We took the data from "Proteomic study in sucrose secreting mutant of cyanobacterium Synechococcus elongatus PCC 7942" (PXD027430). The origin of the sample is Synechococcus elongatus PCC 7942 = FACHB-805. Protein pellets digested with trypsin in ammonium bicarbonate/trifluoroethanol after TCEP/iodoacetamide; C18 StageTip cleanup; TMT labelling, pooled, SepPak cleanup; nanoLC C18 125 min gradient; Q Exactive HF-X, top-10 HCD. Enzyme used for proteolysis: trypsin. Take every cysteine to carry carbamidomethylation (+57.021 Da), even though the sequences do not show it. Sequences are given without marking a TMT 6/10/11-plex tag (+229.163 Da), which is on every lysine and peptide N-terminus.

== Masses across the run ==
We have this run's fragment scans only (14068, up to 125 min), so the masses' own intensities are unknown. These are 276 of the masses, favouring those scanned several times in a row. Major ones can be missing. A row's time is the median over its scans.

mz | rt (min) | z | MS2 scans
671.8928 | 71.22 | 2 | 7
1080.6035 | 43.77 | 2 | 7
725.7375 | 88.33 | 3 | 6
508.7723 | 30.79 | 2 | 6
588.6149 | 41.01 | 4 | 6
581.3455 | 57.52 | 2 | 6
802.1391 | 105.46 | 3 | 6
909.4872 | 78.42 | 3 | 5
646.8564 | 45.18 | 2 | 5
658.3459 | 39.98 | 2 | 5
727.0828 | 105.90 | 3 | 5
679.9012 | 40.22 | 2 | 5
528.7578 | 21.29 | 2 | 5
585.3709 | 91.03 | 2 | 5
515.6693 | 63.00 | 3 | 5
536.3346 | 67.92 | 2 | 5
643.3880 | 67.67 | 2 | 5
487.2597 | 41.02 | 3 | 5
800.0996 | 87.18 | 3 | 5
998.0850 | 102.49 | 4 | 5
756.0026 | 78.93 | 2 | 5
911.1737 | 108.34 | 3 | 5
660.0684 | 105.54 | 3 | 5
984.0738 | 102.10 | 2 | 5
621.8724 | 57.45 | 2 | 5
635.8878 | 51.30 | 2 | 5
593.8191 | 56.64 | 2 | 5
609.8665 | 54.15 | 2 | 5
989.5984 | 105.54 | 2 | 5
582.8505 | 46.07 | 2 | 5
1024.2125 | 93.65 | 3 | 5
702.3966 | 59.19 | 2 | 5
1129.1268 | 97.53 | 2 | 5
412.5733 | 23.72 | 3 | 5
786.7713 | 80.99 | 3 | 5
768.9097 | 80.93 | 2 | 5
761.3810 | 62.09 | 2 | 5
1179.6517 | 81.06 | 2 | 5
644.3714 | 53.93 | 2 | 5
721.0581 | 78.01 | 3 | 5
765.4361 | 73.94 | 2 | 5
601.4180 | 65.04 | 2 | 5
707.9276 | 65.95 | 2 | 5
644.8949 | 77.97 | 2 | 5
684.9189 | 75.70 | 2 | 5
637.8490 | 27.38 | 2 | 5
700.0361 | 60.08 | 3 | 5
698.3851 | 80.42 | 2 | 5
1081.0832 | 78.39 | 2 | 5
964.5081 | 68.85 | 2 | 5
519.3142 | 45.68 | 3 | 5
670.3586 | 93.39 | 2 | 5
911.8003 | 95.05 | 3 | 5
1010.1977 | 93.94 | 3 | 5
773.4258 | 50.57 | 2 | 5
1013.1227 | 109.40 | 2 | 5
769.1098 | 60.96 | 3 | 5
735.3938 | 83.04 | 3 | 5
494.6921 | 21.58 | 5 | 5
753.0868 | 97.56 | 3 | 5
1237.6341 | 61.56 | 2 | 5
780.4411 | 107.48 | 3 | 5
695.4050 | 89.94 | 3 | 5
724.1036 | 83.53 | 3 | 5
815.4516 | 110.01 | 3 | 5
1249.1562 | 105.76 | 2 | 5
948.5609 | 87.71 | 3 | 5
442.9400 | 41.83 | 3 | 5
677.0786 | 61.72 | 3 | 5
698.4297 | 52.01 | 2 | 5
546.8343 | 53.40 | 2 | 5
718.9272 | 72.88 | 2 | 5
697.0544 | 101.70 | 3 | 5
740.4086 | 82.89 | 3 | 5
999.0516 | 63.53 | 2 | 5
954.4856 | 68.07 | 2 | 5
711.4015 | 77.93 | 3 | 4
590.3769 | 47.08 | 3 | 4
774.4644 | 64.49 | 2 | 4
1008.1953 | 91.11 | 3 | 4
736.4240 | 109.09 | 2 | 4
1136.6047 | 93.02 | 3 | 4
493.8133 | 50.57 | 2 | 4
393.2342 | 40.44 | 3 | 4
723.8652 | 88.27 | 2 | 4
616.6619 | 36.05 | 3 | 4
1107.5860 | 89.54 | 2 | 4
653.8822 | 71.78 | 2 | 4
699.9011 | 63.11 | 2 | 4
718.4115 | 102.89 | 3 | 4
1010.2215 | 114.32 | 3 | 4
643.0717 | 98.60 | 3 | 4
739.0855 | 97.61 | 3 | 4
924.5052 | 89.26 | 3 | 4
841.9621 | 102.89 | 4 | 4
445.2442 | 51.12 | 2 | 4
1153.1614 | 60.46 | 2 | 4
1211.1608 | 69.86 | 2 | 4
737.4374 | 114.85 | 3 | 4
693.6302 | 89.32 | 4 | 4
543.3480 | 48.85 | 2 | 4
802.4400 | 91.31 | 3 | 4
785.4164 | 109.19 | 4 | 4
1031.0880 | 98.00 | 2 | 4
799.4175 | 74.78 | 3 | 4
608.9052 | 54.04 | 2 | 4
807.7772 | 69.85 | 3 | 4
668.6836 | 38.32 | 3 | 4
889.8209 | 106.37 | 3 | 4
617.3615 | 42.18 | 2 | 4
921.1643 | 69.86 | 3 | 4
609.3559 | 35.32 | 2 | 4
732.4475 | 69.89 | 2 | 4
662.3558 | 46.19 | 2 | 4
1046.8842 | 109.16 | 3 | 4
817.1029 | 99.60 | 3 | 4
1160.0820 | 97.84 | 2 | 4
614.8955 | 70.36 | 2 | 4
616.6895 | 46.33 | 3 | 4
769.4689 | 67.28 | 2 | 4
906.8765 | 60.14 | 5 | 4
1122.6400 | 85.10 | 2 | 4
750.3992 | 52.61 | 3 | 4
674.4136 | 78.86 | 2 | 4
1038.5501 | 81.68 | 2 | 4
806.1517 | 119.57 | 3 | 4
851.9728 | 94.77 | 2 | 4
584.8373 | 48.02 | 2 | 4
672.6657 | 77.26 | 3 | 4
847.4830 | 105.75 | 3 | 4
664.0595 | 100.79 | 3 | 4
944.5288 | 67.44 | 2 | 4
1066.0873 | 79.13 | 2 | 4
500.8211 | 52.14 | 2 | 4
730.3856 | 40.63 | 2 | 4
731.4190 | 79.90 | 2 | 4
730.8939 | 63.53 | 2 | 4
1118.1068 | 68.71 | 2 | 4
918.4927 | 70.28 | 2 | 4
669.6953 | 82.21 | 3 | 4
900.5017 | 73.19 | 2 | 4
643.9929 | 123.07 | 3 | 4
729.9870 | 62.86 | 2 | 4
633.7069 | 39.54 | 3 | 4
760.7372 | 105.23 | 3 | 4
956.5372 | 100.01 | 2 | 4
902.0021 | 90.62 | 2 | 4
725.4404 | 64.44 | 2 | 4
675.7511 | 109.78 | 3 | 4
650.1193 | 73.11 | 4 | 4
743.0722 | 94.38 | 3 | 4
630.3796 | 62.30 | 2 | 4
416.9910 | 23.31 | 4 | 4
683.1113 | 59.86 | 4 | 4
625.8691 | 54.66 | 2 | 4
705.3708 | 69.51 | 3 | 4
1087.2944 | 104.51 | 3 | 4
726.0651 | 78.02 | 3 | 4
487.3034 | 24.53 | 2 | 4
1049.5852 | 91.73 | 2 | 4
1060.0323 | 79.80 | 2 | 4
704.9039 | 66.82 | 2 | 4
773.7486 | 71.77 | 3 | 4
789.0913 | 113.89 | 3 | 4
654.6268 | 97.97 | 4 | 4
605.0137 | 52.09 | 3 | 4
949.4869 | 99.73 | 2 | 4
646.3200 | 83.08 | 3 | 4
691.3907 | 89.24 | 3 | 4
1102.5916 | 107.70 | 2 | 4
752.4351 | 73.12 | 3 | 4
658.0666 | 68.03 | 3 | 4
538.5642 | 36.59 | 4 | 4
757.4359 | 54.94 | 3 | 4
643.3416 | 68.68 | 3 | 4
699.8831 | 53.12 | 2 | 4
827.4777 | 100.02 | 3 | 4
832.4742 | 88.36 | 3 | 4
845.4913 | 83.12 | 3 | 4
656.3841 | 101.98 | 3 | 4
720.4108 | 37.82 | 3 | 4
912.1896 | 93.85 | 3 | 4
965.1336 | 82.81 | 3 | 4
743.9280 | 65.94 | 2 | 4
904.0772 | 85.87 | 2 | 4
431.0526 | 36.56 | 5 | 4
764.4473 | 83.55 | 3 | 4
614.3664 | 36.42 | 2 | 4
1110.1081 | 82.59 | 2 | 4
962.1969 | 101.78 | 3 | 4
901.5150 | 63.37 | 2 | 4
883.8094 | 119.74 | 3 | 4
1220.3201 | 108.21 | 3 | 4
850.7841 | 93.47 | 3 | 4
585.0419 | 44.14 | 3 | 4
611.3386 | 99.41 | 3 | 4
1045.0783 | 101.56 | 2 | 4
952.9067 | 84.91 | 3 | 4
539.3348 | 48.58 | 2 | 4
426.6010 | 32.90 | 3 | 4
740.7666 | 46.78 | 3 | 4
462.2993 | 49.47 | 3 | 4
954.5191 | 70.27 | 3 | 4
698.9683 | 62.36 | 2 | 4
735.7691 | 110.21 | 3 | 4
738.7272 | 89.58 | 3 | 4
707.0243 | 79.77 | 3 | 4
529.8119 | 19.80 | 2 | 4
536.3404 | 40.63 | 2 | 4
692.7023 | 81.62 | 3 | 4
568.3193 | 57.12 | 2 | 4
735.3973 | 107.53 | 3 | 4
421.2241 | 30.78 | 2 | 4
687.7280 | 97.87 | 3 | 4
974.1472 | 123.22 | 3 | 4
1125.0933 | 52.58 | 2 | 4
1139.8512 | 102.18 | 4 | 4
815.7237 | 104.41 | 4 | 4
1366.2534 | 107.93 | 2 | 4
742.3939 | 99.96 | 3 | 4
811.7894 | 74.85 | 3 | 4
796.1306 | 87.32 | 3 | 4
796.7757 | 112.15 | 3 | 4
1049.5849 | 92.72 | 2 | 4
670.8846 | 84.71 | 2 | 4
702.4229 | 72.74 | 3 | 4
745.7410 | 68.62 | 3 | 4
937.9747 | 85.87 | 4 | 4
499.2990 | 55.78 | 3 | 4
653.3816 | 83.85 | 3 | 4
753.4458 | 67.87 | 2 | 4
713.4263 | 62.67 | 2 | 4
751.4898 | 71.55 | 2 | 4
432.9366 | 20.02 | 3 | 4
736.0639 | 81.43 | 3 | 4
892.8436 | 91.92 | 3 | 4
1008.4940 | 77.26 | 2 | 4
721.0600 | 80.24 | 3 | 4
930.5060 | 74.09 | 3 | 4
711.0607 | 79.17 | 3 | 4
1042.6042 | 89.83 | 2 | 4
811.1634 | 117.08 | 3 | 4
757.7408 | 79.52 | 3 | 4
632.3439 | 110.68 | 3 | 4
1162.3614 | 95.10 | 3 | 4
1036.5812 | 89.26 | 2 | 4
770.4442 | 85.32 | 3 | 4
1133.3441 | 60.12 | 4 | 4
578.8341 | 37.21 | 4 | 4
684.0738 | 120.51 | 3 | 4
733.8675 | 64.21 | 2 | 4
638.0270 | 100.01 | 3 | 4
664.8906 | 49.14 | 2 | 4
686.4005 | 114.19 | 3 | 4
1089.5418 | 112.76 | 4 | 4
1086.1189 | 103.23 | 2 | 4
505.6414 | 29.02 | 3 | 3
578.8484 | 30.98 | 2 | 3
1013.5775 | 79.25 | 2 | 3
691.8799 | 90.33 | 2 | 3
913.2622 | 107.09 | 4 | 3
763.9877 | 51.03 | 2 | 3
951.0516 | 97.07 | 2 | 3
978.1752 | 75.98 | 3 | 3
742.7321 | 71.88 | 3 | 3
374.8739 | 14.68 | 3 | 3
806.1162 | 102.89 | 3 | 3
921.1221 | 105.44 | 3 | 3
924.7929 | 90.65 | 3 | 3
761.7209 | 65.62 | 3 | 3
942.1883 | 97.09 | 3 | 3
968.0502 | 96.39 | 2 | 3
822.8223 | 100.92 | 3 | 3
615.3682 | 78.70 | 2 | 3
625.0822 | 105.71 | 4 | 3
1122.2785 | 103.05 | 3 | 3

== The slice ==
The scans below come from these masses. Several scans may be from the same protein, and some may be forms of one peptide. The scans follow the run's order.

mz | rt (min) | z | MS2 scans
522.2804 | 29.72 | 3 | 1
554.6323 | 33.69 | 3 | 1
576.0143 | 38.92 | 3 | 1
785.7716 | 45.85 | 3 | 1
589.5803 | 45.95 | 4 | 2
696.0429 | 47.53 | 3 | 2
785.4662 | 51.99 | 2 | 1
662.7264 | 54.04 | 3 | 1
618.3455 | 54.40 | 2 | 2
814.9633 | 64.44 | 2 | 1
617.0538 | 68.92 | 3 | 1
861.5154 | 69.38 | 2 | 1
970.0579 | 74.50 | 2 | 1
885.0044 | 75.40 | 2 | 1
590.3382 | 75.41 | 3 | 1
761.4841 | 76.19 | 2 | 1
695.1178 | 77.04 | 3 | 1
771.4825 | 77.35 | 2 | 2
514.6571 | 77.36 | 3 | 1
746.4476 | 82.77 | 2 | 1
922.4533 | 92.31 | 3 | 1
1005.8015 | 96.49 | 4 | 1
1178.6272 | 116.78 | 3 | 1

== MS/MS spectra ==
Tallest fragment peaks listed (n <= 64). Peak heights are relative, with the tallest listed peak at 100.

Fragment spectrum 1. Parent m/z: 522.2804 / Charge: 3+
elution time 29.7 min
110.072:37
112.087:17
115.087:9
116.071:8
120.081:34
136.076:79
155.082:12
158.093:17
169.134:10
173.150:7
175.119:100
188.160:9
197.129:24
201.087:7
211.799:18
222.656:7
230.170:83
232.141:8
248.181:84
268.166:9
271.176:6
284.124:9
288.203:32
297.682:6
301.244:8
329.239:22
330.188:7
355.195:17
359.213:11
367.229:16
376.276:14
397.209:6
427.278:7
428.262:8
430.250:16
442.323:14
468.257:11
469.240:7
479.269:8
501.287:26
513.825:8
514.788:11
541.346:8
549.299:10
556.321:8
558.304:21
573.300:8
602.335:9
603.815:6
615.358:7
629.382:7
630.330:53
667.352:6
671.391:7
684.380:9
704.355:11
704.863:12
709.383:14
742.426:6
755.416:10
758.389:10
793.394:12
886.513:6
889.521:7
Peak identities: y1 +R (175.12); y3 2+ +LR (222.66); y7 2+ (468.26); y10 2+ +AAE (603.82); b1 +E (359.21); b2 +A (430.25); b3 +A (501.29); b4 +E (630.33); b5 +Y (793.39); y1-NH3 (158.09); y3-NH3 (427.28); y4-NH3 (556.32); y5-NH3 (684.38); y6-NH3 (755.42); a4 (602.34); Imm-R-NH3 (112.09); Imm-Y (136.08); whole tag (230.17)
Candidate: EAAEYAQELRR - secure

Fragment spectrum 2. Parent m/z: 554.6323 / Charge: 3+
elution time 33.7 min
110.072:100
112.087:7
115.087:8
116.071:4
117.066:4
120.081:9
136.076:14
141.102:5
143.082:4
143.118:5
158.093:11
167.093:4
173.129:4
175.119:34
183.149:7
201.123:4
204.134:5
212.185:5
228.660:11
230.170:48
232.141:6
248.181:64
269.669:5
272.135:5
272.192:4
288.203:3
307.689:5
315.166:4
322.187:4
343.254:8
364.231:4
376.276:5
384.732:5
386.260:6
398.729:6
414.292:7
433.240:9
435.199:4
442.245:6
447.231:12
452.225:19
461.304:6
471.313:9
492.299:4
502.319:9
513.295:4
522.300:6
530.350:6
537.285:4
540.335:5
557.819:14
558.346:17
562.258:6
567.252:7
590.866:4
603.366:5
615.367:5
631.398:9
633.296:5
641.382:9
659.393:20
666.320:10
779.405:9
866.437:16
Peak identities: y1 +R (175.12); y3 +YN (452.23); y4 +D (567.25); y5 +V (666.32); y6 +L (779.41); y7 +S (866.44); b1 +L (343.25); b2 +A (414.29); b3 +G (471.31); b4 +S (558.35); b5 +T (659.39); b6 2+ +H (398.73); b7 2+ +S (442.25); y1-NH3 (158.09); y2-NH3 (272.14); y3-NH3 (435.20); b4-H2O (540.34); b5-H2O (641.38); b7-H2O 2+ (433.24); a4 (530.35); a5 (631.40); int. SL-CO (173.13); int. SL (201.12); Imm-H (110.07); Imm-R-NH3 (112.09); Imm-Y (136.08); whole tag (230.17)
Candidate: LAGSTHSLVDYNR - secure

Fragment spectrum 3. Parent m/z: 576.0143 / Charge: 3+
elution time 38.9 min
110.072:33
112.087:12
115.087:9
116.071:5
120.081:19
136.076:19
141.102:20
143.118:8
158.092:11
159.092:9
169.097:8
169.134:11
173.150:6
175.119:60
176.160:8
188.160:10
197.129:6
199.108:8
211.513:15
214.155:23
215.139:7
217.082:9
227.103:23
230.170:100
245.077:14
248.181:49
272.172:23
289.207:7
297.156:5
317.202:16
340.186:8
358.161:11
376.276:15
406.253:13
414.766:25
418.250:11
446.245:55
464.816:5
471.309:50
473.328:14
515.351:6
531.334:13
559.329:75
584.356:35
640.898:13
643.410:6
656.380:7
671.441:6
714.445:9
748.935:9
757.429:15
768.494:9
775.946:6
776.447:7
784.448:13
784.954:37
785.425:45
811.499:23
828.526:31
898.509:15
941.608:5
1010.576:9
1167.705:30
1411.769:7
Peak identities: y1 +R (175.12); y5 (828.53); y5 2+ (414.77); y6 +L (941.61); y6 2+ (471.31); y8 +PE (1167.71); y8 2+ (584.36); y9 2+ +L (640.90); b1 +S (317.20); b2 +E (446.25); b3 +L (559.33); b4 +P (656.38); b5 +E (785.43); b6 +L (898.51); y1-NH3 (158.09); y2-NH3 (515.35); y3-NH3 (643.41); y4-NH3 (714.45); y5-NH3 (811.50); y5-NH3 2+ (406.25); a1 (289.21); a2 (418.25); a3 (531.33); a5 (757.43); int. PA-CO (141.10); int. PA (169.10); int. PE-CO (199.11); int. PE (227.10); int. PAQ (297.16); int. ELP (340.19); Imm-R-NH3 (112.09); whole tag (230.17)
Candidate: SELPELPAQKR - secure

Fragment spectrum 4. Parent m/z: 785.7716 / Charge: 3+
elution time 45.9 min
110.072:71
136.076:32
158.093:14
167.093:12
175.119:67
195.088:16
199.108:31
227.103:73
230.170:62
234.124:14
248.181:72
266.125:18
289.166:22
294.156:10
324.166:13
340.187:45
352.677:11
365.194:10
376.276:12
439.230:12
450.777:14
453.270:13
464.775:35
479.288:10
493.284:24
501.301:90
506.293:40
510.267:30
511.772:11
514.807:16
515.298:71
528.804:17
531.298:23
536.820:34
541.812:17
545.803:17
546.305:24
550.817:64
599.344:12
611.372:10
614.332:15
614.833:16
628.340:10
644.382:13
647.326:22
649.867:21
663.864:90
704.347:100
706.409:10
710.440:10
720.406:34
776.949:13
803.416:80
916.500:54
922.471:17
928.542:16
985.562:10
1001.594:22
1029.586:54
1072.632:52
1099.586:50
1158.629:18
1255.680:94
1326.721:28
Peak identities: y1 +R (175.12); y3 +YT (439.23); y4 +A (510.27); y5 +H (647.33); y5 2+ (324.17); y6 +G (704.35); y6 2+ (352.68); y7 +V (803.42); y8 +L (916.50); y10 +EL (1158.63); y11 +P (1255.68); y11 2+ (628.34); b6 (928.54); b6 2+ (464.78); b7 +T (1029.59); b7 2+ (515.30); b8 2+ +A (550.82); b9 2+ +P (599.34); b10 +E (1326.72); b10 2+ (663.86); b11 2+ +L (720.41); b12 2+ +L (776.95); y1-NH3 (158.09); b3-NH3 (611.37); b4-NH3 (710.44); b7-H2O 2+ (506.29); b8-H2O 2+ (541.81); a7 (1001.59); int. GH-CO (167.09); int. GH (195.09); int. PE-CO (199.11); int. PE (227.10); int. GHA (266.13); int. VGH (294.16); int. PEL (340.19); int. VGHA (365.19); int. PELL (453.27); Imm-H (110.07); Imm-Y (136.08); whole tag (230.17)
Candidate: IREVSNTAPELLVGHAYTR - secure

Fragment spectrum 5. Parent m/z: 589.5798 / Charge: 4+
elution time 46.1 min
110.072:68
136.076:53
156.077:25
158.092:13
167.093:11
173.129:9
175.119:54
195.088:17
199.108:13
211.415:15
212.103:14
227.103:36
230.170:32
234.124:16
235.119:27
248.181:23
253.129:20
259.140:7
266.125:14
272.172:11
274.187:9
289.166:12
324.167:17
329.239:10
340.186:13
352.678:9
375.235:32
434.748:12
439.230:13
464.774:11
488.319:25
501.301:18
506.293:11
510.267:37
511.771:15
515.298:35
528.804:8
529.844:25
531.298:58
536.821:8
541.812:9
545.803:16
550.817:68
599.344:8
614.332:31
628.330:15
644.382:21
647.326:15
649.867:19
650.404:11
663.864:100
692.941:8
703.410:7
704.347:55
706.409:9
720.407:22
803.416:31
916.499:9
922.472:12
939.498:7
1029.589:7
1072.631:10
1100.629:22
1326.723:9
Same neutral mass as scan 4, at another charge and at about the same time. Shared peaks include that scan's y3, y4, y5, y5 2+, y6, y6 2+, y7 and y8.
Peak identities: y1 +R (175.12); y3 +YT (439.23); y4 +A (510.27); y5 +H (647.33); y5 2+ (324.17); y6 +G (704.35); y6 2+ (352.68); y7 +V (803.42); y8 +L (916.50); b6 2+ (464.77); b7 +T (1029.59); b7 2+ (515.30); b8 +A (1100.63); b8 2+ (550.82); b9 2+ +P (599.34); b10 +E (1326.72); b10 2+ (663.86); b11 2+ +L (720.41); y1-NH3 (158.09); y2-NH3 (259.14); b7-H2O 2+ (506.29); b8-H2O 2+ (541.81); a8 (1072.63); int. GH-CO (167.09); int. GH (195.09); int. PE-CO (199.11); int. PE (227.10); int. GHA (266.13); int. PEL (340.19); Imm-H (110.07); Imm-Y (136.08); whole tag (230.17)
Candidate: IREVSNTAPELLVGHAYTR - secure

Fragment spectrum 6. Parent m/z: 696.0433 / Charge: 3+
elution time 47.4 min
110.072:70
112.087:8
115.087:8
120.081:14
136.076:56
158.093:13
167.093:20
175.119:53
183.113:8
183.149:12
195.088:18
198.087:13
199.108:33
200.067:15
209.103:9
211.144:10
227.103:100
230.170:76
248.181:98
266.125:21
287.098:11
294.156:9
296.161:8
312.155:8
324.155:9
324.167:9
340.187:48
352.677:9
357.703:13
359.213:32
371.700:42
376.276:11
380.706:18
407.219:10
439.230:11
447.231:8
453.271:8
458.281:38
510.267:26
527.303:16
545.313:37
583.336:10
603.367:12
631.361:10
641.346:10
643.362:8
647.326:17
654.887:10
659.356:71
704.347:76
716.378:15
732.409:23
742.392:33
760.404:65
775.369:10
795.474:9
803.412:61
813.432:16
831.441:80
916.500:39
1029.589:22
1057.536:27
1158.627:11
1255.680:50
Against scan 5, this peptide measures about 269.18 Da lighter. Shared peaks include that scan's y3, y4, y5, y5 2+, y6, y6 2+, y7 and y8. Shifted by that mass: scan 5's b7 to 760.40 (b5 here), b8 to 831.44 (b6 here), b10 to 1057.54 (b8 here).
Peak identities: y1 +R (175.12); y3 +YT (439.23); y4 +A (510.27); y5 +H (647.33); y5 2+ (324.17); y6 +G (704.35); y6 2+ (352.68); y7 +V (803.41); y8 +L (916.50); y9 +L (1029.59); y10 +E (1158.63); y11 +P (1255.68); b1 +E (359.21); b2 +V (458.28); b3 +S (545.31); b4 +N (659.36); b5 +T (760.40); b6 +A (831.44); b8 +PE (1057.54); y1-NH3 (158.09); b3-H2O (527.30); b4-H2O (641.35); b5-H2O (742.39); b6-H2O (813.43); a4 (631.36); a5 (732.41); int. GH-CO (167.09); int. GH (195.09); int. PE-CO (199.11); int. HA (209.10); int. PE (227.10); int. GHA (266.13); int. VGH (294.16); int. PEL (340.19); int. PELL (453.27); Imm-H (110.07); Imm-R-NH3 (112.09); Imm-Y (136.08); whole tag (230.17)
Candidate: EVSNTAPELLVGHAYTR - secure

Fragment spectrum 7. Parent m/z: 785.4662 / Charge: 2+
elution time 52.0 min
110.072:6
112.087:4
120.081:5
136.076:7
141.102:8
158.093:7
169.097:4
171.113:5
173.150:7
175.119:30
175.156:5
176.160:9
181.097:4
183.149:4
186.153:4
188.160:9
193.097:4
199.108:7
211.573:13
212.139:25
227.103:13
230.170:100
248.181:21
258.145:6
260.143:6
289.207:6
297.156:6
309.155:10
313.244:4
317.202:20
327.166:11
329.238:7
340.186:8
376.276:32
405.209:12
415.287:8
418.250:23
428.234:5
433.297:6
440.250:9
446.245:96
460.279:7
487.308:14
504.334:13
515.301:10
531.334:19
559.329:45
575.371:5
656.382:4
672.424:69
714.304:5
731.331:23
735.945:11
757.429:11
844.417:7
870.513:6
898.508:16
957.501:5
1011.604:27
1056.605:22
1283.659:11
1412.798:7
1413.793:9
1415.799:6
Relative to scan 3, the neutral mass is about 156.10 Da lighter. Recurring here: that scan's b1, b2, b3, b4 and b6. Moved by the same mass: that scan's y5 to 672.42 (y4 here), y8 to 1011.60 (y7 here).
Peak identities: y1 +K (376.28); y2 +Q (504.33); y3 +A (575.37); y4 +P (672.42); y7 +PEL (1011.60); b1 +S (317.20); b2 +E (446.25); b3 +L (559.33); b4 +P (656.38); b6 +EL (898.51); y2-NH3 (487.31); b2-H2O (428.23); a1 (289.21); a2 (418.25); a3 (531.33); a6 (870.51); int. PA-CO (141.10); int. PA (169.10); int. PE-CO (199.11); int. PE (227.10); int. PAQ (297.16); int. ELP (340.19); whole tag (230.17)
Candidate: SELPELPAQK - secure

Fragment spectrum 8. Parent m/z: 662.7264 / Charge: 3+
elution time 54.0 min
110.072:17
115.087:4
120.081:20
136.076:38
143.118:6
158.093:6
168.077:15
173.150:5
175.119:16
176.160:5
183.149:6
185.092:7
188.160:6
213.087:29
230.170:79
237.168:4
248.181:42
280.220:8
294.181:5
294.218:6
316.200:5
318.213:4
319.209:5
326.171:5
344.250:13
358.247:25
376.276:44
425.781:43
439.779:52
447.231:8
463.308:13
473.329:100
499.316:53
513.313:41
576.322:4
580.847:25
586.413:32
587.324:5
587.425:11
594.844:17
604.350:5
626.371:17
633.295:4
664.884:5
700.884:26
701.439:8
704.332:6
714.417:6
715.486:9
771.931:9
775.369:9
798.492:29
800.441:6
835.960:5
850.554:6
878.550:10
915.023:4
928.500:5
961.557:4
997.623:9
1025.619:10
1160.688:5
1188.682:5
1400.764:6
Peak identities: y1 +K (376.28); y2 +P (473.33); y2 2+ (237.17); y3 +L (586.41); y4 +D (701.44); y5 +P (798.49); y6 +Y (961.56); b1 +K (587.43); b1 2+ (294.22); b2 +Q (715.49); b2 2+ (358.25); b3 +Y (878.55); b3 2+ (439.78); b4 +F (1025.62); b4 2+ (513.31); b5 +Y (1188.68); b5 2+ (594.84); b7 +PD (1400.76); b7 2+ (700.88); a3 (850.55); a4 (997.62); a5 (1160.69); int. PD-CO (185.09); int. PD (213.09); int. PDL (326.17); Imm-F (120.08); Imm-Y (136.08); whole tag (230.17)
Candidate: KQYFYPDLPK - secure

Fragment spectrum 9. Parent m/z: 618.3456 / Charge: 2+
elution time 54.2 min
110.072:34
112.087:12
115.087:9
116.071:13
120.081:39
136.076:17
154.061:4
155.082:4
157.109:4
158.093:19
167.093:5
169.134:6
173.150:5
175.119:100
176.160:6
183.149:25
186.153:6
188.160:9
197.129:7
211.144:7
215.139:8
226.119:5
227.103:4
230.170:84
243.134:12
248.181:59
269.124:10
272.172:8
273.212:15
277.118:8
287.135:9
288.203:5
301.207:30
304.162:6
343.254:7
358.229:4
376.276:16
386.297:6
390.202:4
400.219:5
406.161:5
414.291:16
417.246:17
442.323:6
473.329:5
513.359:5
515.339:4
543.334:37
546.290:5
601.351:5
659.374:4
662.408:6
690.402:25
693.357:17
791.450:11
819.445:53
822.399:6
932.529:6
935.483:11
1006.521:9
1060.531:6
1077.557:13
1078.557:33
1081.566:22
Peak identities: y1 +R (175.12); y2 +E (304.16); y3 +I (417.25); y4 +E (546.29); y5 +F (693.36); y6 +E (822.40); y7 +I (935.48); b1 +A (301.21); b2 +I (414.29); b3 +E (543.33); b4 +F (690.40); b5 +E (819.45); b6 +I (932.53); y1-H2O (157.11); y1-NH3 (158.09); y2-NH3 (287.14); y3-NH3 (400.22); a1 (273.21); a2 (386.30); a3 (515.34); a4 (662.41); a5 (791.45); int. IE-CO (215.14); int. IE (243.13); int. EF (277.12); int. IEF (390.20); int. EFE (406.16); Imm-R-NH3 (112.09); Imm-F (120.08); whole tag (230.17)
Candidate: AIEFEIER - secure

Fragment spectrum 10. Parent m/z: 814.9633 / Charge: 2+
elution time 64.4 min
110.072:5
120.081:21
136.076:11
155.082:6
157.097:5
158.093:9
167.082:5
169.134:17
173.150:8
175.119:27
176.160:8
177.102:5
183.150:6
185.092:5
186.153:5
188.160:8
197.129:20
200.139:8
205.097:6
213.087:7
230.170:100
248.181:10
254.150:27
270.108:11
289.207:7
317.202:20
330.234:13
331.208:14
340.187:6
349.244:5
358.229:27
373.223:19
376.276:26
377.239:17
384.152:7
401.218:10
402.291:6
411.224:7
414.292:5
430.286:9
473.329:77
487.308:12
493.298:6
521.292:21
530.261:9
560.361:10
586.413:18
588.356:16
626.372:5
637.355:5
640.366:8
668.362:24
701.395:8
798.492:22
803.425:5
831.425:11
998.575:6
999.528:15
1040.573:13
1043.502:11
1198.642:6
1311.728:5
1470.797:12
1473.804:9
Against scan 8, the neutral mass is about 357.25 Da lighter. The peaks in common include that scan's y1, y2, y3 and y5. Shifted by that mass: that scan's b3 to 521.29 (b2 here), b4 to 668.36 (b3 here), b5 to 831.43 (b4 here), b7 to 1043.50 (b6 here).
Peak identities: y1 +K (376.28); y2 +P (473.33); y3 +L (586.41); y5 +PD (798.49); b1 +Q (358.23); b2 +Y (521.29); b3 +F (668.36); b4 +Y (831.43); b6 +PD (1043.50); a1 (330.23); a2 (493.30); a3 (640.37); a4 (803.43); Imm-F (120.08); Imm-Y (136.08); whole tag (230.17)
Candidate: QYFYPDLPK - probable
Probably co-isolated: SLGTPIEAVAEGVR/2 at m/z 814.47, with y1 (175.12); y3 (331.21); b2 (430.29); b3 (487.31); b4 (588.36); y7 (701.40); b8 (998.58); y10 (1040.57); y12 (1198.64); y13 (1311.73)

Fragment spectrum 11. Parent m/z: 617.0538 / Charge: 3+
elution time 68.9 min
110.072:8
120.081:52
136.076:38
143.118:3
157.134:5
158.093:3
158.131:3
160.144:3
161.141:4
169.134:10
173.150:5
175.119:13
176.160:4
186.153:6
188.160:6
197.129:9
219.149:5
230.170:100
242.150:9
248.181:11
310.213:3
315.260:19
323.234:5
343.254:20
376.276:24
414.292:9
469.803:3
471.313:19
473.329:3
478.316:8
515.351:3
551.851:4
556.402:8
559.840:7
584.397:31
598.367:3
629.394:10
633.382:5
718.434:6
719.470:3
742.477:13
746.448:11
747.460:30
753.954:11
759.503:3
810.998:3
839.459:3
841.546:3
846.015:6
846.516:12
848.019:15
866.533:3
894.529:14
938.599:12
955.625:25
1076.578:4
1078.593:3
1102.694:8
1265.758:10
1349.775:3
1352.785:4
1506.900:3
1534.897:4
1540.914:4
Peak identities: y1 +K (376.28); y4 +LNR (759.50); y6 +PV (955.63); y6 2+ (478.32); y7 +F (1102.69); y7 2+ (551.85); y8 +Y (1265.76); y8 2+ (633.38); y10 2+ +GI (718.43); y11 +A (1506.90); y11 2+ (753.95); b1 +I (343.25); b2 +A (414.29); b3 +G (471.31); b4 +I (584.40); b5 +Y (747.46); b6 +F (894.53); y2-NH3 (515.35); y3-NH3 (629.39); y4-NH3 (742.48); y5-NH3 (841.55); y6-NH3 (938.60); y6-NH3 2+ (469.80); a1 (315.26); a4 (556.40); a5 (719.47); a6 (866.53); int. PV-CO (169.13); int. PV (197.13); int. AGI (242.15); int. PVL (310.21); Imm-F (120.08); Imm-Y (136.08); whole tag (230.17)
Candidate: IAGIYFPVLNRK - secure

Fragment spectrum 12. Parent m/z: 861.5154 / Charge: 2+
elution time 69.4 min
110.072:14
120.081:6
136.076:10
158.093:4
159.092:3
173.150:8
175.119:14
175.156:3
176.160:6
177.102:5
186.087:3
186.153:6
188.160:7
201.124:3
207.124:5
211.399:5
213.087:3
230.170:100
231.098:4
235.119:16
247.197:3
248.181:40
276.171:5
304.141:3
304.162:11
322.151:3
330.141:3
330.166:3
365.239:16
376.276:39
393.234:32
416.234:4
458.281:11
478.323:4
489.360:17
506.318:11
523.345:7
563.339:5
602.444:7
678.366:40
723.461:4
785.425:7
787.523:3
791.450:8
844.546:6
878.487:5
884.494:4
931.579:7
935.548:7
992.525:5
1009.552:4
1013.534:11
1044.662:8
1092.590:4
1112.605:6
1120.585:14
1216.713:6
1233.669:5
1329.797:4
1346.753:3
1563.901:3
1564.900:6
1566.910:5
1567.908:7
Peak identities: y1 +K (376.28); y2 +L (489.36); y3 +I (602.44); y5 +GQ (787.52); y6 +G (844.55); y7 +S (931.58); y8 +L (1044.66); y10 +GD (1216.71); y11 +L (1329.80); b1 +Y (393.23); b2 +L (506.32); b3 +G (563.34); b4 +D (678.37); b5 +L (791.45); b6 +S (878.49); b8 +GG (992.53); b9 +Q (1120.59); b10 +I (1233.67); b11 +L (1346.75); a1 (365.24); a2 (478.32); a9 (1092.59); int. GQ-CO (158.09); int. GQ (186.09); int. LS (201.12); int. SGGQ (330.14); Imm-Y (136.08); whole tag (230.17)
Candidate: YLGDLSGGQILK - secure

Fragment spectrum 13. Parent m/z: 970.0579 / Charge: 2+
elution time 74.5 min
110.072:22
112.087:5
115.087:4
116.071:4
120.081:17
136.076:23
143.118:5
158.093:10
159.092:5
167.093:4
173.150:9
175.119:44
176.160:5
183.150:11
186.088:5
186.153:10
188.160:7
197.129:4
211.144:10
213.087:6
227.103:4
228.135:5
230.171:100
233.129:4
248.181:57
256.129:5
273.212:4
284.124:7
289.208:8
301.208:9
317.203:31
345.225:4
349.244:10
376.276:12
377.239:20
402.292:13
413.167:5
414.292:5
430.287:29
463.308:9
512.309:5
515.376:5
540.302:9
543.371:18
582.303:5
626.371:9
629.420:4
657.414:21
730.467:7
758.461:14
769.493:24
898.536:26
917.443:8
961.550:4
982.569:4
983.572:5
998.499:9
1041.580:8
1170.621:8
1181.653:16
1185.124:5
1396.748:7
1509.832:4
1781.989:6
Peak identities: y1 +R (175.12); y3 +AV (345.23); y7 (769.49); y8 +E (898.54); y11 +PAD (1181.65); y13 +NT (1396.75); y14 +L (1509.83); b1 +S (317.20); b2 +L (430.29); b3 +L (543.37); b4 +N (657.41); b5 +T (758.46); b8 +PAD (1041.58); b9 +E (1170.62); y1-NH3 (158.09); a1 (289.21); a2 (402.29); a3 (515.38); a4 (629.42); a5 (730.47); precursor-NH3 2+ (961.55); int. PAD (284.12); int. PADE (413.17); Imm-R-NH3 (112.09); whole tag (230.17)
Candidate: SLLNTPADEPLLTAVR - secure

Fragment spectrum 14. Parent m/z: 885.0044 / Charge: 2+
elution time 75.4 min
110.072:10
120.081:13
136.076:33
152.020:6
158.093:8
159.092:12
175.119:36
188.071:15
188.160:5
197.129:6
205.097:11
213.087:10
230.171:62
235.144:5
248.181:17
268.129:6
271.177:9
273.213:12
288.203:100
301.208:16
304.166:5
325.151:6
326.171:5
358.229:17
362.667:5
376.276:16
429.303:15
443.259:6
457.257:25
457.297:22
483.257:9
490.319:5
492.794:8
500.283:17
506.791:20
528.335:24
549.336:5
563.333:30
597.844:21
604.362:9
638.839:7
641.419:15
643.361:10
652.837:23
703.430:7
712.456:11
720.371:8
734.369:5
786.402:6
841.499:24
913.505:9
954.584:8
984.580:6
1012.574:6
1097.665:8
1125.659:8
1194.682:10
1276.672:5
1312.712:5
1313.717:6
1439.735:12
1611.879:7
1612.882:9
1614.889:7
Peak identities: y1 +R (175.12); y2 +L (288.20); y4 +PD (500.28); y12 (1312.71); b1 +A (301.21); b2 +G (358.23); b3 +V (457.30); b4 +A (528.34); b5 +L (641.42); b6 +A (712.46); b7 +E (841.50); b8 +I (954.58); y1-NH3 (158.09); y2-NH3 (271.18); y4-NH3 (483.26); a1 (273.21); a3 (429.30); int. PDL (326.17); whole tag (230.17); y12 M+1 (1313.72)
Candidate: AGVALAEIVSEPDLR - secure

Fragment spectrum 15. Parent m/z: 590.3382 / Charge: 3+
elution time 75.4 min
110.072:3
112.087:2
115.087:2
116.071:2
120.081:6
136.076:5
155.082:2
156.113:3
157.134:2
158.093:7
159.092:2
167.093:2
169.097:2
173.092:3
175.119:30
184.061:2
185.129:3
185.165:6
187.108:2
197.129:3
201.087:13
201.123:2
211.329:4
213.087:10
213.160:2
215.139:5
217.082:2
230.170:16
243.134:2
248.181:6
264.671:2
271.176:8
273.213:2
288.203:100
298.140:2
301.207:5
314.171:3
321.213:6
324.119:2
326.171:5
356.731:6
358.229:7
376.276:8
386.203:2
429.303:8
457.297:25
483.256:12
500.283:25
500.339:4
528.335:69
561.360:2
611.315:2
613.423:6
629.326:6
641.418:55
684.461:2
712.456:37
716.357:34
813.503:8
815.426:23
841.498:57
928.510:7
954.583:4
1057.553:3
Same neutral mass as scan 14, in a different charge state and at about the same time. The peaks in common include that scan's b4, b5, b6, b7, b8, y1, y2 and y4.
Peak identities: y1 +R (175.12); y2 +L (288.20); y4 +PD (500.28); y5 +E (629.33); y6 +S (716.36); y7 +V (815.43); y8 +I (928.51); y9 +E (1057.55); b1 +A (301.21); b2 +G (358.23); b3 +V (457.30); b4 +A (528.34); b5 +L (641.42); b6 +A (712.46); b7 +E (841.50); b8 +I (954.58); y1-NH3 (158.09); y2-NH3 (271.18); y3-NH3 (386.20); y4-NH3 (483.26); y5-H2O (611.32); a1 (273.21); a3 (429.30); a4 (500.34); a5 (613.42); a6 (684.46); a7 (813.50); int. AL-CO (157.13); int. VS-H2O (169.10); int. AE-CO (173.09); int. AL (185.13); int. IV-CO (185.17); int. VS (187.11); int. AE (201.09); int. PD (213.09); int. IV (213.16); int. EI-CO (215.14); int. SE (217.08); int. EI (243.13); int. LAE (314.17); int. PDL (326.17); Imm-R-NH3 (112.09); whole tag (230.17)
Candidate: AGVALAEIVSEPDLR - secure

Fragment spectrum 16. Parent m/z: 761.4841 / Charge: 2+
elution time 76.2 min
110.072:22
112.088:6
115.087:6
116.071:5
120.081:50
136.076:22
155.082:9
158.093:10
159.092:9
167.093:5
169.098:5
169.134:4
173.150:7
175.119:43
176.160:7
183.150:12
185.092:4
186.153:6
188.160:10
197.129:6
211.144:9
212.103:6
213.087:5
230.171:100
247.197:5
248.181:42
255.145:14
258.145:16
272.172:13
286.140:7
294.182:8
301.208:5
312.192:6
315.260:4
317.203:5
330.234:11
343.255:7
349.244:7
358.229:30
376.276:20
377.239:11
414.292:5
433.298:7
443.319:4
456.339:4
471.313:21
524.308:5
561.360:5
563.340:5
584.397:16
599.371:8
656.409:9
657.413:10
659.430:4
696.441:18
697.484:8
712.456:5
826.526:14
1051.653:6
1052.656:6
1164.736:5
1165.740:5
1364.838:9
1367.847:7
Peak identities: y1 +R (175.12); y2 +P (272.17); y6 (696.44); y9 +LIE (1051.65); y10 +I (1164.74); b1 +Q (358.23); b2 +I (471.31); b3 +L (584.40); b4 +I (697.48); b5 +E (826.53); y1-NH3 (158.09); y2-NH3 (255.15); a1 (330.23); a2 (443.32); int. PLT-H2O (294.18); int. PLT (312.19); Imm-R-NH3 (112.09); whole tag (230.17); y9 M+1 (1052.66); y10 M+1 (1165.74)
Candidate: QILIEPLTLPR - secure

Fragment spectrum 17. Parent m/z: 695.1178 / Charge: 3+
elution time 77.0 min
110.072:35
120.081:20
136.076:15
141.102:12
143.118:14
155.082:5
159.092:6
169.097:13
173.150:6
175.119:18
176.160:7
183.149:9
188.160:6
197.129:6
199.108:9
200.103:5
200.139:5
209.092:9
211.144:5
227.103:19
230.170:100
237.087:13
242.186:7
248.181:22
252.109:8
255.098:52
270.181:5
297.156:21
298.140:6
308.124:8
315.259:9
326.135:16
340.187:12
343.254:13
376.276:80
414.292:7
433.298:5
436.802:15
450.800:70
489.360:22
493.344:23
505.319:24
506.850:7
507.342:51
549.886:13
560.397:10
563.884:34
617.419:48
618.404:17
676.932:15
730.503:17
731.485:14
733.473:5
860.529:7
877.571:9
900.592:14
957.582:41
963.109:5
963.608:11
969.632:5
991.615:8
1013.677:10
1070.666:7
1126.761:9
Peak identities: y1 +K (376.28); y2 +E (505.32); y3 +L (618.40); y4 +L (731.49); y5 +E (860.53); y6 +P (957.58); y7 +L (1070.67); b1 +I (343.25); b2 +A (414.29); b4 +KE (900.59); b4 2+ (450.80); b5 +I (1013.68); b5 2+ (507.34); b6 +L (1126.76); b6 2+ (563.88); b8 2+ +PE (676.93); b9 2+ +L (733.47); a1 (315.26); int. LPE (340.19); whole tag (230.17)
Candidate: IAKEILPELLEK - secure

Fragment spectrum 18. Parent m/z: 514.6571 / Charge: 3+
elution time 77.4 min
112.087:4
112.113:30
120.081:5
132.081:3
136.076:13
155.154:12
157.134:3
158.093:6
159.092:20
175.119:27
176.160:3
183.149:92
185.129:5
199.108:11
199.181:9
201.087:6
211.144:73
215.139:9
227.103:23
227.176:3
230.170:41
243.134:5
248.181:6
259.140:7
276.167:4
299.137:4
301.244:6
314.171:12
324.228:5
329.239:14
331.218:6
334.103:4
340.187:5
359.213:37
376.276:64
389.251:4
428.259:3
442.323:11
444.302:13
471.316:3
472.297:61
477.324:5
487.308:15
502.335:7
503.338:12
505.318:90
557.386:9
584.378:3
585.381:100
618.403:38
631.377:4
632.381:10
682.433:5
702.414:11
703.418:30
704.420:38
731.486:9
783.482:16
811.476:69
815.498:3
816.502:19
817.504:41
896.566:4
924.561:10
Against scan 17, this peptide measures about 541.38 Da lighter. Recurring here: scan 17's y1, y2, y3 and y4. Moved by the same mass: scan 17's b4 to 359.21 (b1 here), b5 to 472.30 (b2 here), b6 to 585.38 (b3 here).
Peak identities: y1 +K (376.28); y2 +E (505.32); y3 +L (618.40); y4 +L (731.49); b1 +E (359.21); b2 +I (472.30); b3 +L (585.38); b4 +P (682.43); b5 +E (811.48); b6 +L (924.56); y2-H2O (487.31); a1 (331.22); a2 (444.30); a3 (557.39); a5 (783.48); a6 (896.57); int. LP-CO (183.15); int. PE-CO (199.11); int. IL-CO (199.18); int. LP (211.14); int. EL-CO (215.14); int. PE (227.10); int. IL (227.18); int. EL (243.13); int. ILP (324.23); int. LPE (340.19); whole tag (230.17)
Candidate: EILPELLEK - secure

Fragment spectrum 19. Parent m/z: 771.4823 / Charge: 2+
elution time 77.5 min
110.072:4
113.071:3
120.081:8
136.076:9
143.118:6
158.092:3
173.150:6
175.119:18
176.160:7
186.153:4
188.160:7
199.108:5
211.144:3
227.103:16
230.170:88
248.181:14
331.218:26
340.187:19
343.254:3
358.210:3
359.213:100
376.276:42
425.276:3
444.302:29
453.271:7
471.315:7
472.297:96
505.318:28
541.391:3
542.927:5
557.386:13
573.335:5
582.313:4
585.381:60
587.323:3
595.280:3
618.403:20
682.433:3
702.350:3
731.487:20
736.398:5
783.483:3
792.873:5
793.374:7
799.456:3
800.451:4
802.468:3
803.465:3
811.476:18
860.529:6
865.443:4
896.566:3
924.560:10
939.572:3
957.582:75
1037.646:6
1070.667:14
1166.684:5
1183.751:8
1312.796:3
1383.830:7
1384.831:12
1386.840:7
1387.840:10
The same neutral mass as scan 18, in a different charge state and at about the same time. The peaks in common include scan 18's b3, b4, b5, b6, y1, y2, y3 and y4.
Peak identities: y1 +K (376.28); y2 +E (505.32); y3 +L (618.40); y4 +L (731.49); y5 +E (860.53); y6 +P (957.58); y7 +L (1070.67); y8 +I (1183.75); b1 +E (359.21); b2 +I (472.30); b3 +L (585.38); b4 +P (682.43); b5 +E (811.48); b6 +L (924.56); b7 +L (1037.65); b8 +E (1166.68); y6-H2O (939.57); a1 (331.22); a2 (444.30); a3 (557.39); a5 (783.48); a6 (896.57); int. PE-CO (199.11); int. LP (211.14); int. PE (227.10); int. LPE (340.19); int. ILPE (453.27); int. PELLE (582.31); whole tag (230.17)
Candidate: EILPELLEK - secure

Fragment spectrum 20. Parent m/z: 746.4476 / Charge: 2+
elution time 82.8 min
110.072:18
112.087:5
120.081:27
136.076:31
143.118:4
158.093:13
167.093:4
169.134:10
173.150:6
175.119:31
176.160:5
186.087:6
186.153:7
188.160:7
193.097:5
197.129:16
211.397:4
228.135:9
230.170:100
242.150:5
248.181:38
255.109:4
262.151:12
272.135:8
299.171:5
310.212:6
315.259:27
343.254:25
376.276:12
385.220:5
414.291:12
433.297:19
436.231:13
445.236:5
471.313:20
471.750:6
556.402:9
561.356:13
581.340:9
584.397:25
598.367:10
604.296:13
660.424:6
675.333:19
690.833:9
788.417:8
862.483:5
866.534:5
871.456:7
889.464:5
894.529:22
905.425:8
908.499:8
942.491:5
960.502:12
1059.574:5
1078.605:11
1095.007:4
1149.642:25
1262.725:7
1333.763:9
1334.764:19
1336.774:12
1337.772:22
Against scan 11, the neutral mass is about 357.26 Da lighter. Recurring here: scan 11's b1, b2, b3, b4 and b6. Moved by the same mass: that scan's y6 to 598.37 (y5 here), y8 to 908.50 (y7 here), y11 to 1149.64 (y10 here).
Peak identities: y1 +R (175.12); y5 (598.37); y7 +YF (908.50); y9 +GI (1078.61); y10 +A (1149.64); b1 +I (343.25); b2 +A (414.29); b3 +G (471.31); b4 +I (584.40); b6 +YF (894.53); y1-NH3 (158.09); y2-NH3 (272.14); y3-NH3 (385.22); y5-NH3 (581.34); a1 (315.26); a4 (556.40); a6 (866.53); int. AGI (242.15); int. PVL (310.21); Imm-R-NH3 (112.09); Imm-F (120.08); Imm-Y (136.08); whole tag (230.17)
Candidate: IAGIYFPVLNR - secure

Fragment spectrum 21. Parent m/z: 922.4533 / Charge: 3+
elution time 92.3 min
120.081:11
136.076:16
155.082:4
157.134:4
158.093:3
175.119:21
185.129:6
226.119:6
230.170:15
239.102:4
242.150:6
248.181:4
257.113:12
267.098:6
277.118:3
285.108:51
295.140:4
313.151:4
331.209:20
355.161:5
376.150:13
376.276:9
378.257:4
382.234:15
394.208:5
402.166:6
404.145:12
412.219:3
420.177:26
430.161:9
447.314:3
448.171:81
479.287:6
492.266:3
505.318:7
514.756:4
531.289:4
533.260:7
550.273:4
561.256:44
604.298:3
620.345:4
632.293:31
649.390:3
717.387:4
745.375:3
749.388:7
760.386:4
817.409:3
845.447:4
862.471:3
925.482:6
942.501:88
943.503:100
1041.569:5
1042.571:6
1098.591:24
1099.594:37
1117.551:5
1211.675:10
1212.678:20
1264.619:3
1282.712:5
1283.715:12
Peak identities: y1 +K (376.28); y2 +E (505.32); y3 +D (620.35); y4 +E (749.39); y5 +I (862.47); b5 (760.39); b6 +G (817.41); b10 (1117.55); b11 +F (1264.62); y5-NH3 (845.45); Imm-F (120.08); Imm-Y (136.08); whole tag (230.17)
Candidate: GMNLDGAGTAFYEFEAIEDEK - probable

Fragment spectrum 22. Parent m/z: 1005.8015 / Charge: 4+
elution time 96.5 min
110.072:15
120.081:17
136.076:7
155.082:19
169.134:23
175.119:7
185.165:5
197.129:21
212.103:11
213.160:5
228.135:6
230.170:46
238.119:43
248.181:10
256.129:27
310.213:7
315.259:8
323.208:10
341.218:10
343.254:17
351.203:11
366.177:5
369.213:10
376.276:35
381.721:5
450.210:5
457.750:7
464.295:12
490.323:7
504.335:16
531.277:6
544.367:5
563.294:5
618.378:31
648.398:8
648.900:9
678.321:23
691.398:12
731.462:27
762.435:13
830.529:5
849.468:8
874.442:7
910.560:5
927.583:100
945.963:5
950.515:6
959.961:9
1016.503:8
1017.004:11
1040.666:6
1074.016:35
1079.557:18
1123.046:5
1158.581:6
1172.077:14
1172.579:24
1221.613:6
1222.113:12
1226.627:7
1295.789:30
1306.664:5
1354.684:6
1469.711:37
Peak identities: y1 +K (376.28); y2 +Q (504.34); y3 +N (618.38); y4 +L (731.46); y5 +V (830.53); y6 +P (927.58); y6 2+ (464.30); y7 +L (1040.67); y10 +PGT (1295.79); y10 2+ (648.40); b1 +I (343.25); b2 +F (490.32); b4 +SN (691.40); b5 +A (762.44); b6 +S (849.47); b7 +T (950.52); b8 +E (1079.56); b9 +F (1226.63); b11 +GA (1354.68); b12 +D (1469.71); b16 2+ (959.96); b17 2+ +I (1016.50); b18 2+ +D (1074.02); b20 2+ +PV (1172.08); b21 2+ +V (1221.61); b23 2+ +LG (1306.66); y6-NH3 (910.56); a1 (315.26); int. PG (155.08); int. PV-CO (169.13); int. VL-CO (185.17); int. PV (197.13); int. PN (212.10); int. VL (213.16); int. LN (228.14); int. PGT-H2O (238.12); int. PGT (256.13); int. LPV (310.21); int. HID (366.18); int. LPGT (369.21); int. PNTH (450.21); int. PNTHI (563.29); int. PNTHID (678.32); Imm-H (110.07); Imm-F (120.08); whole tag (230.17); y10 2+ M+1 (648.90); b17 2+ M+1 (1017.00); b20 2+ M+1 (1172.58); b21 2+ M+1 (1222.11)
Candidate: IFSNASTEFGADPNTHIDPVVLGLPGTLPVLNQK - secure

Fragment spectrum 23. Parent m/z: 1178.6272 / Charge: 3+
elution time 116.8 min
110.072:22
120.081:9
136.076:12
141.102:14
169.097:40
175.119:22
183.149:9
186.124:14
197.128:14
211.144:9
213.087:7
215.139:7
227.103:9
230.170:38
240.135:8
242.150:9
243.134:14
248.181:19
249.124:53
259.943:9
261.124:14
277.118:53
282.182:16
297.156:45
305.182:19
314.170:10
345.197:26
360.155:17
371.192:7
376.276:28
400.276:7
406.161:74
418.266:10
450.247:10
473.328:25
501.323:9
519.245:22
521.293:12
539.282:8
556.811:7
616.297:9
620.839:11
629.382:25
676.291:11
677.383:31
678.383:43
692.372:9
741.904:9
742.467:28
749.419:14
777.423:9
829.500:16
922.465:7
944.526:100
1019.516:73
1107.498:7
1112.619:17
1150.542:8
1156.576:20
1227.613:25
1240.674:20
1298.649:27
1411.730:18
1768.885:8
Peak identities: y1 +R (175.12); y3 +QF (450.25); y5 +LE (692.37); y7 +TE (922.47); y8 +P (1019.52); y9 +H (1156.58); y10 +A (1227.61); y11 +A (1298.65); y12 +L (1411.73); y15 +DEL (1768.89); b2 +GL (400.28); b3 +T (501.32); b4 +Q (629.38); b5 +I (742.47); b6 +S (829.50); b7 +D (944.53); b9 +PA (1112.62); b10 +Q (1240.67); a3 (473.33); int. PAQ (297.16); int. IEA (314.17); int. QIE (371.19); int. PAQIE (539.28); Imm-H (110.07); Imm-F (120.08); whole tag (230.17)
Candidate: GLTQISDPAQIEALVDELLAAHPTELEQFR - secure

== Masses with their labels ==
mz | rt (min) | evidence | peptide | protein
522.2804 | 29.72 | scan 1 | EAAEYAQELRR | gatB
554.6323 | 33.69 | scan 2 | LAGSTHSLVDYNR | gatB
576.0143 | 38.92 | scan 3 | SELPELPAQKR | gatB
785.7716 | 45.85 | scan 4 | IREVSNTAPELLVGHAYTR | heme oxygenase (biliverdin-producing) (Q9Z3G6)
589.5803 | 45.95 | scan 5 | IREVSNTAPELLVGHAYTR | heme oxygenase (biliverdin-producing) (Q9Z3G6)
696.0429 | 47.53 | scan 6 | EVSNTAPELLVGHAYTR | heme oxygenase (biliverdin-producing) (Q9Z3G6)
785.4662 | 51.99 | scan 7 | SELPELPAQK | gatB
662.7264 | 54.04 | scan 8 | KQYFYPDLPK | gatB
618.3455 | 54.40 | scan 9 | AIEFEIER | gatB
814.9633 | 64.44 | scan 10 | QYFYPDLPK | gatB
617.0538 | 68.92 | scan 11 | IAGIYFPVLNRK | heme oxygenase (biliverdin-producing) (Q9Z3G6)
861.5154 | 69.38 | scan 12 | YLGDLSGGQILK | heme oxygenase (biliverdin-producing) (Q9Z3G6)
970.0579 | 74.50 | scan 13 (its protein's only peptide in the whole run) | SLLNTPADEPLLTAVR | nirB (rests on one peptide)
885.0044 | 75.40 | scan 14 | AGVALAEIVSEPDLR | gatB
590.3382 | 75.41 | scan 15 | AGVALAEIVSEPDLR | gatB
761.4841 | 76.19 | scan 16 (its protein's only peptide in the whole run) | QILIEPLTLPR | Methylase involved in ubiquinone/menaquinone biosynthesis-like (Q31S02) (rests on one peptide)
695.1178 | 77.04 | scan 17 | IAKEILPELLEK | gatB
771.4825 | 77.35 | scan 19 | EILPELLEK | gatB
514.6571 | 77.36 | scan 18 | EILPELLEK | gatB
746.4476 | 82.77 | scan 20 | IAGIYFPVLNR | heme oxygenase (biliverdin-producing) (Q9Z3G6)
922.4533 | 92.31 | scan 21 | GMNLDGAGTAFYEFEAIEDEK | heme oxygenase (biliverdin-producing) (Q9Z3G6)
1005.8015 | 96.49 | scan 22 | IFSNASTEFGADPNTHIDPVVLGLPGTLPVLNQK | gatB
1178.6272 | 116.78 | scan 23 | GLTQISDPAQIEALVDELLAAHPTELEQFR | gatB

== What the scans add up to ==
- Scans 1, 2, 3, 7, 8, 9, 10, 14, 15, 17, 18, 19, 22 and 23: 12 peptides of Aspartyl/glutamyl-tRNA(Asn/Gln) amidotransferase subunit B (gatB, Q31S19). These scans cover residues 29-62, 87-96, 151-178, 182-192, 243-250, 310-320, 405-416 and 428-457 of its 494 residues.
- Scans 4, 5, 6, 11, 12, 20 and 21: 6 peptides of heme oxygenase (biliverdin-producing) (Synpcc7942_1858, Q9Z3G6). These scans cover residues 66-77, 109-139 and 145-165 of its 238 residues.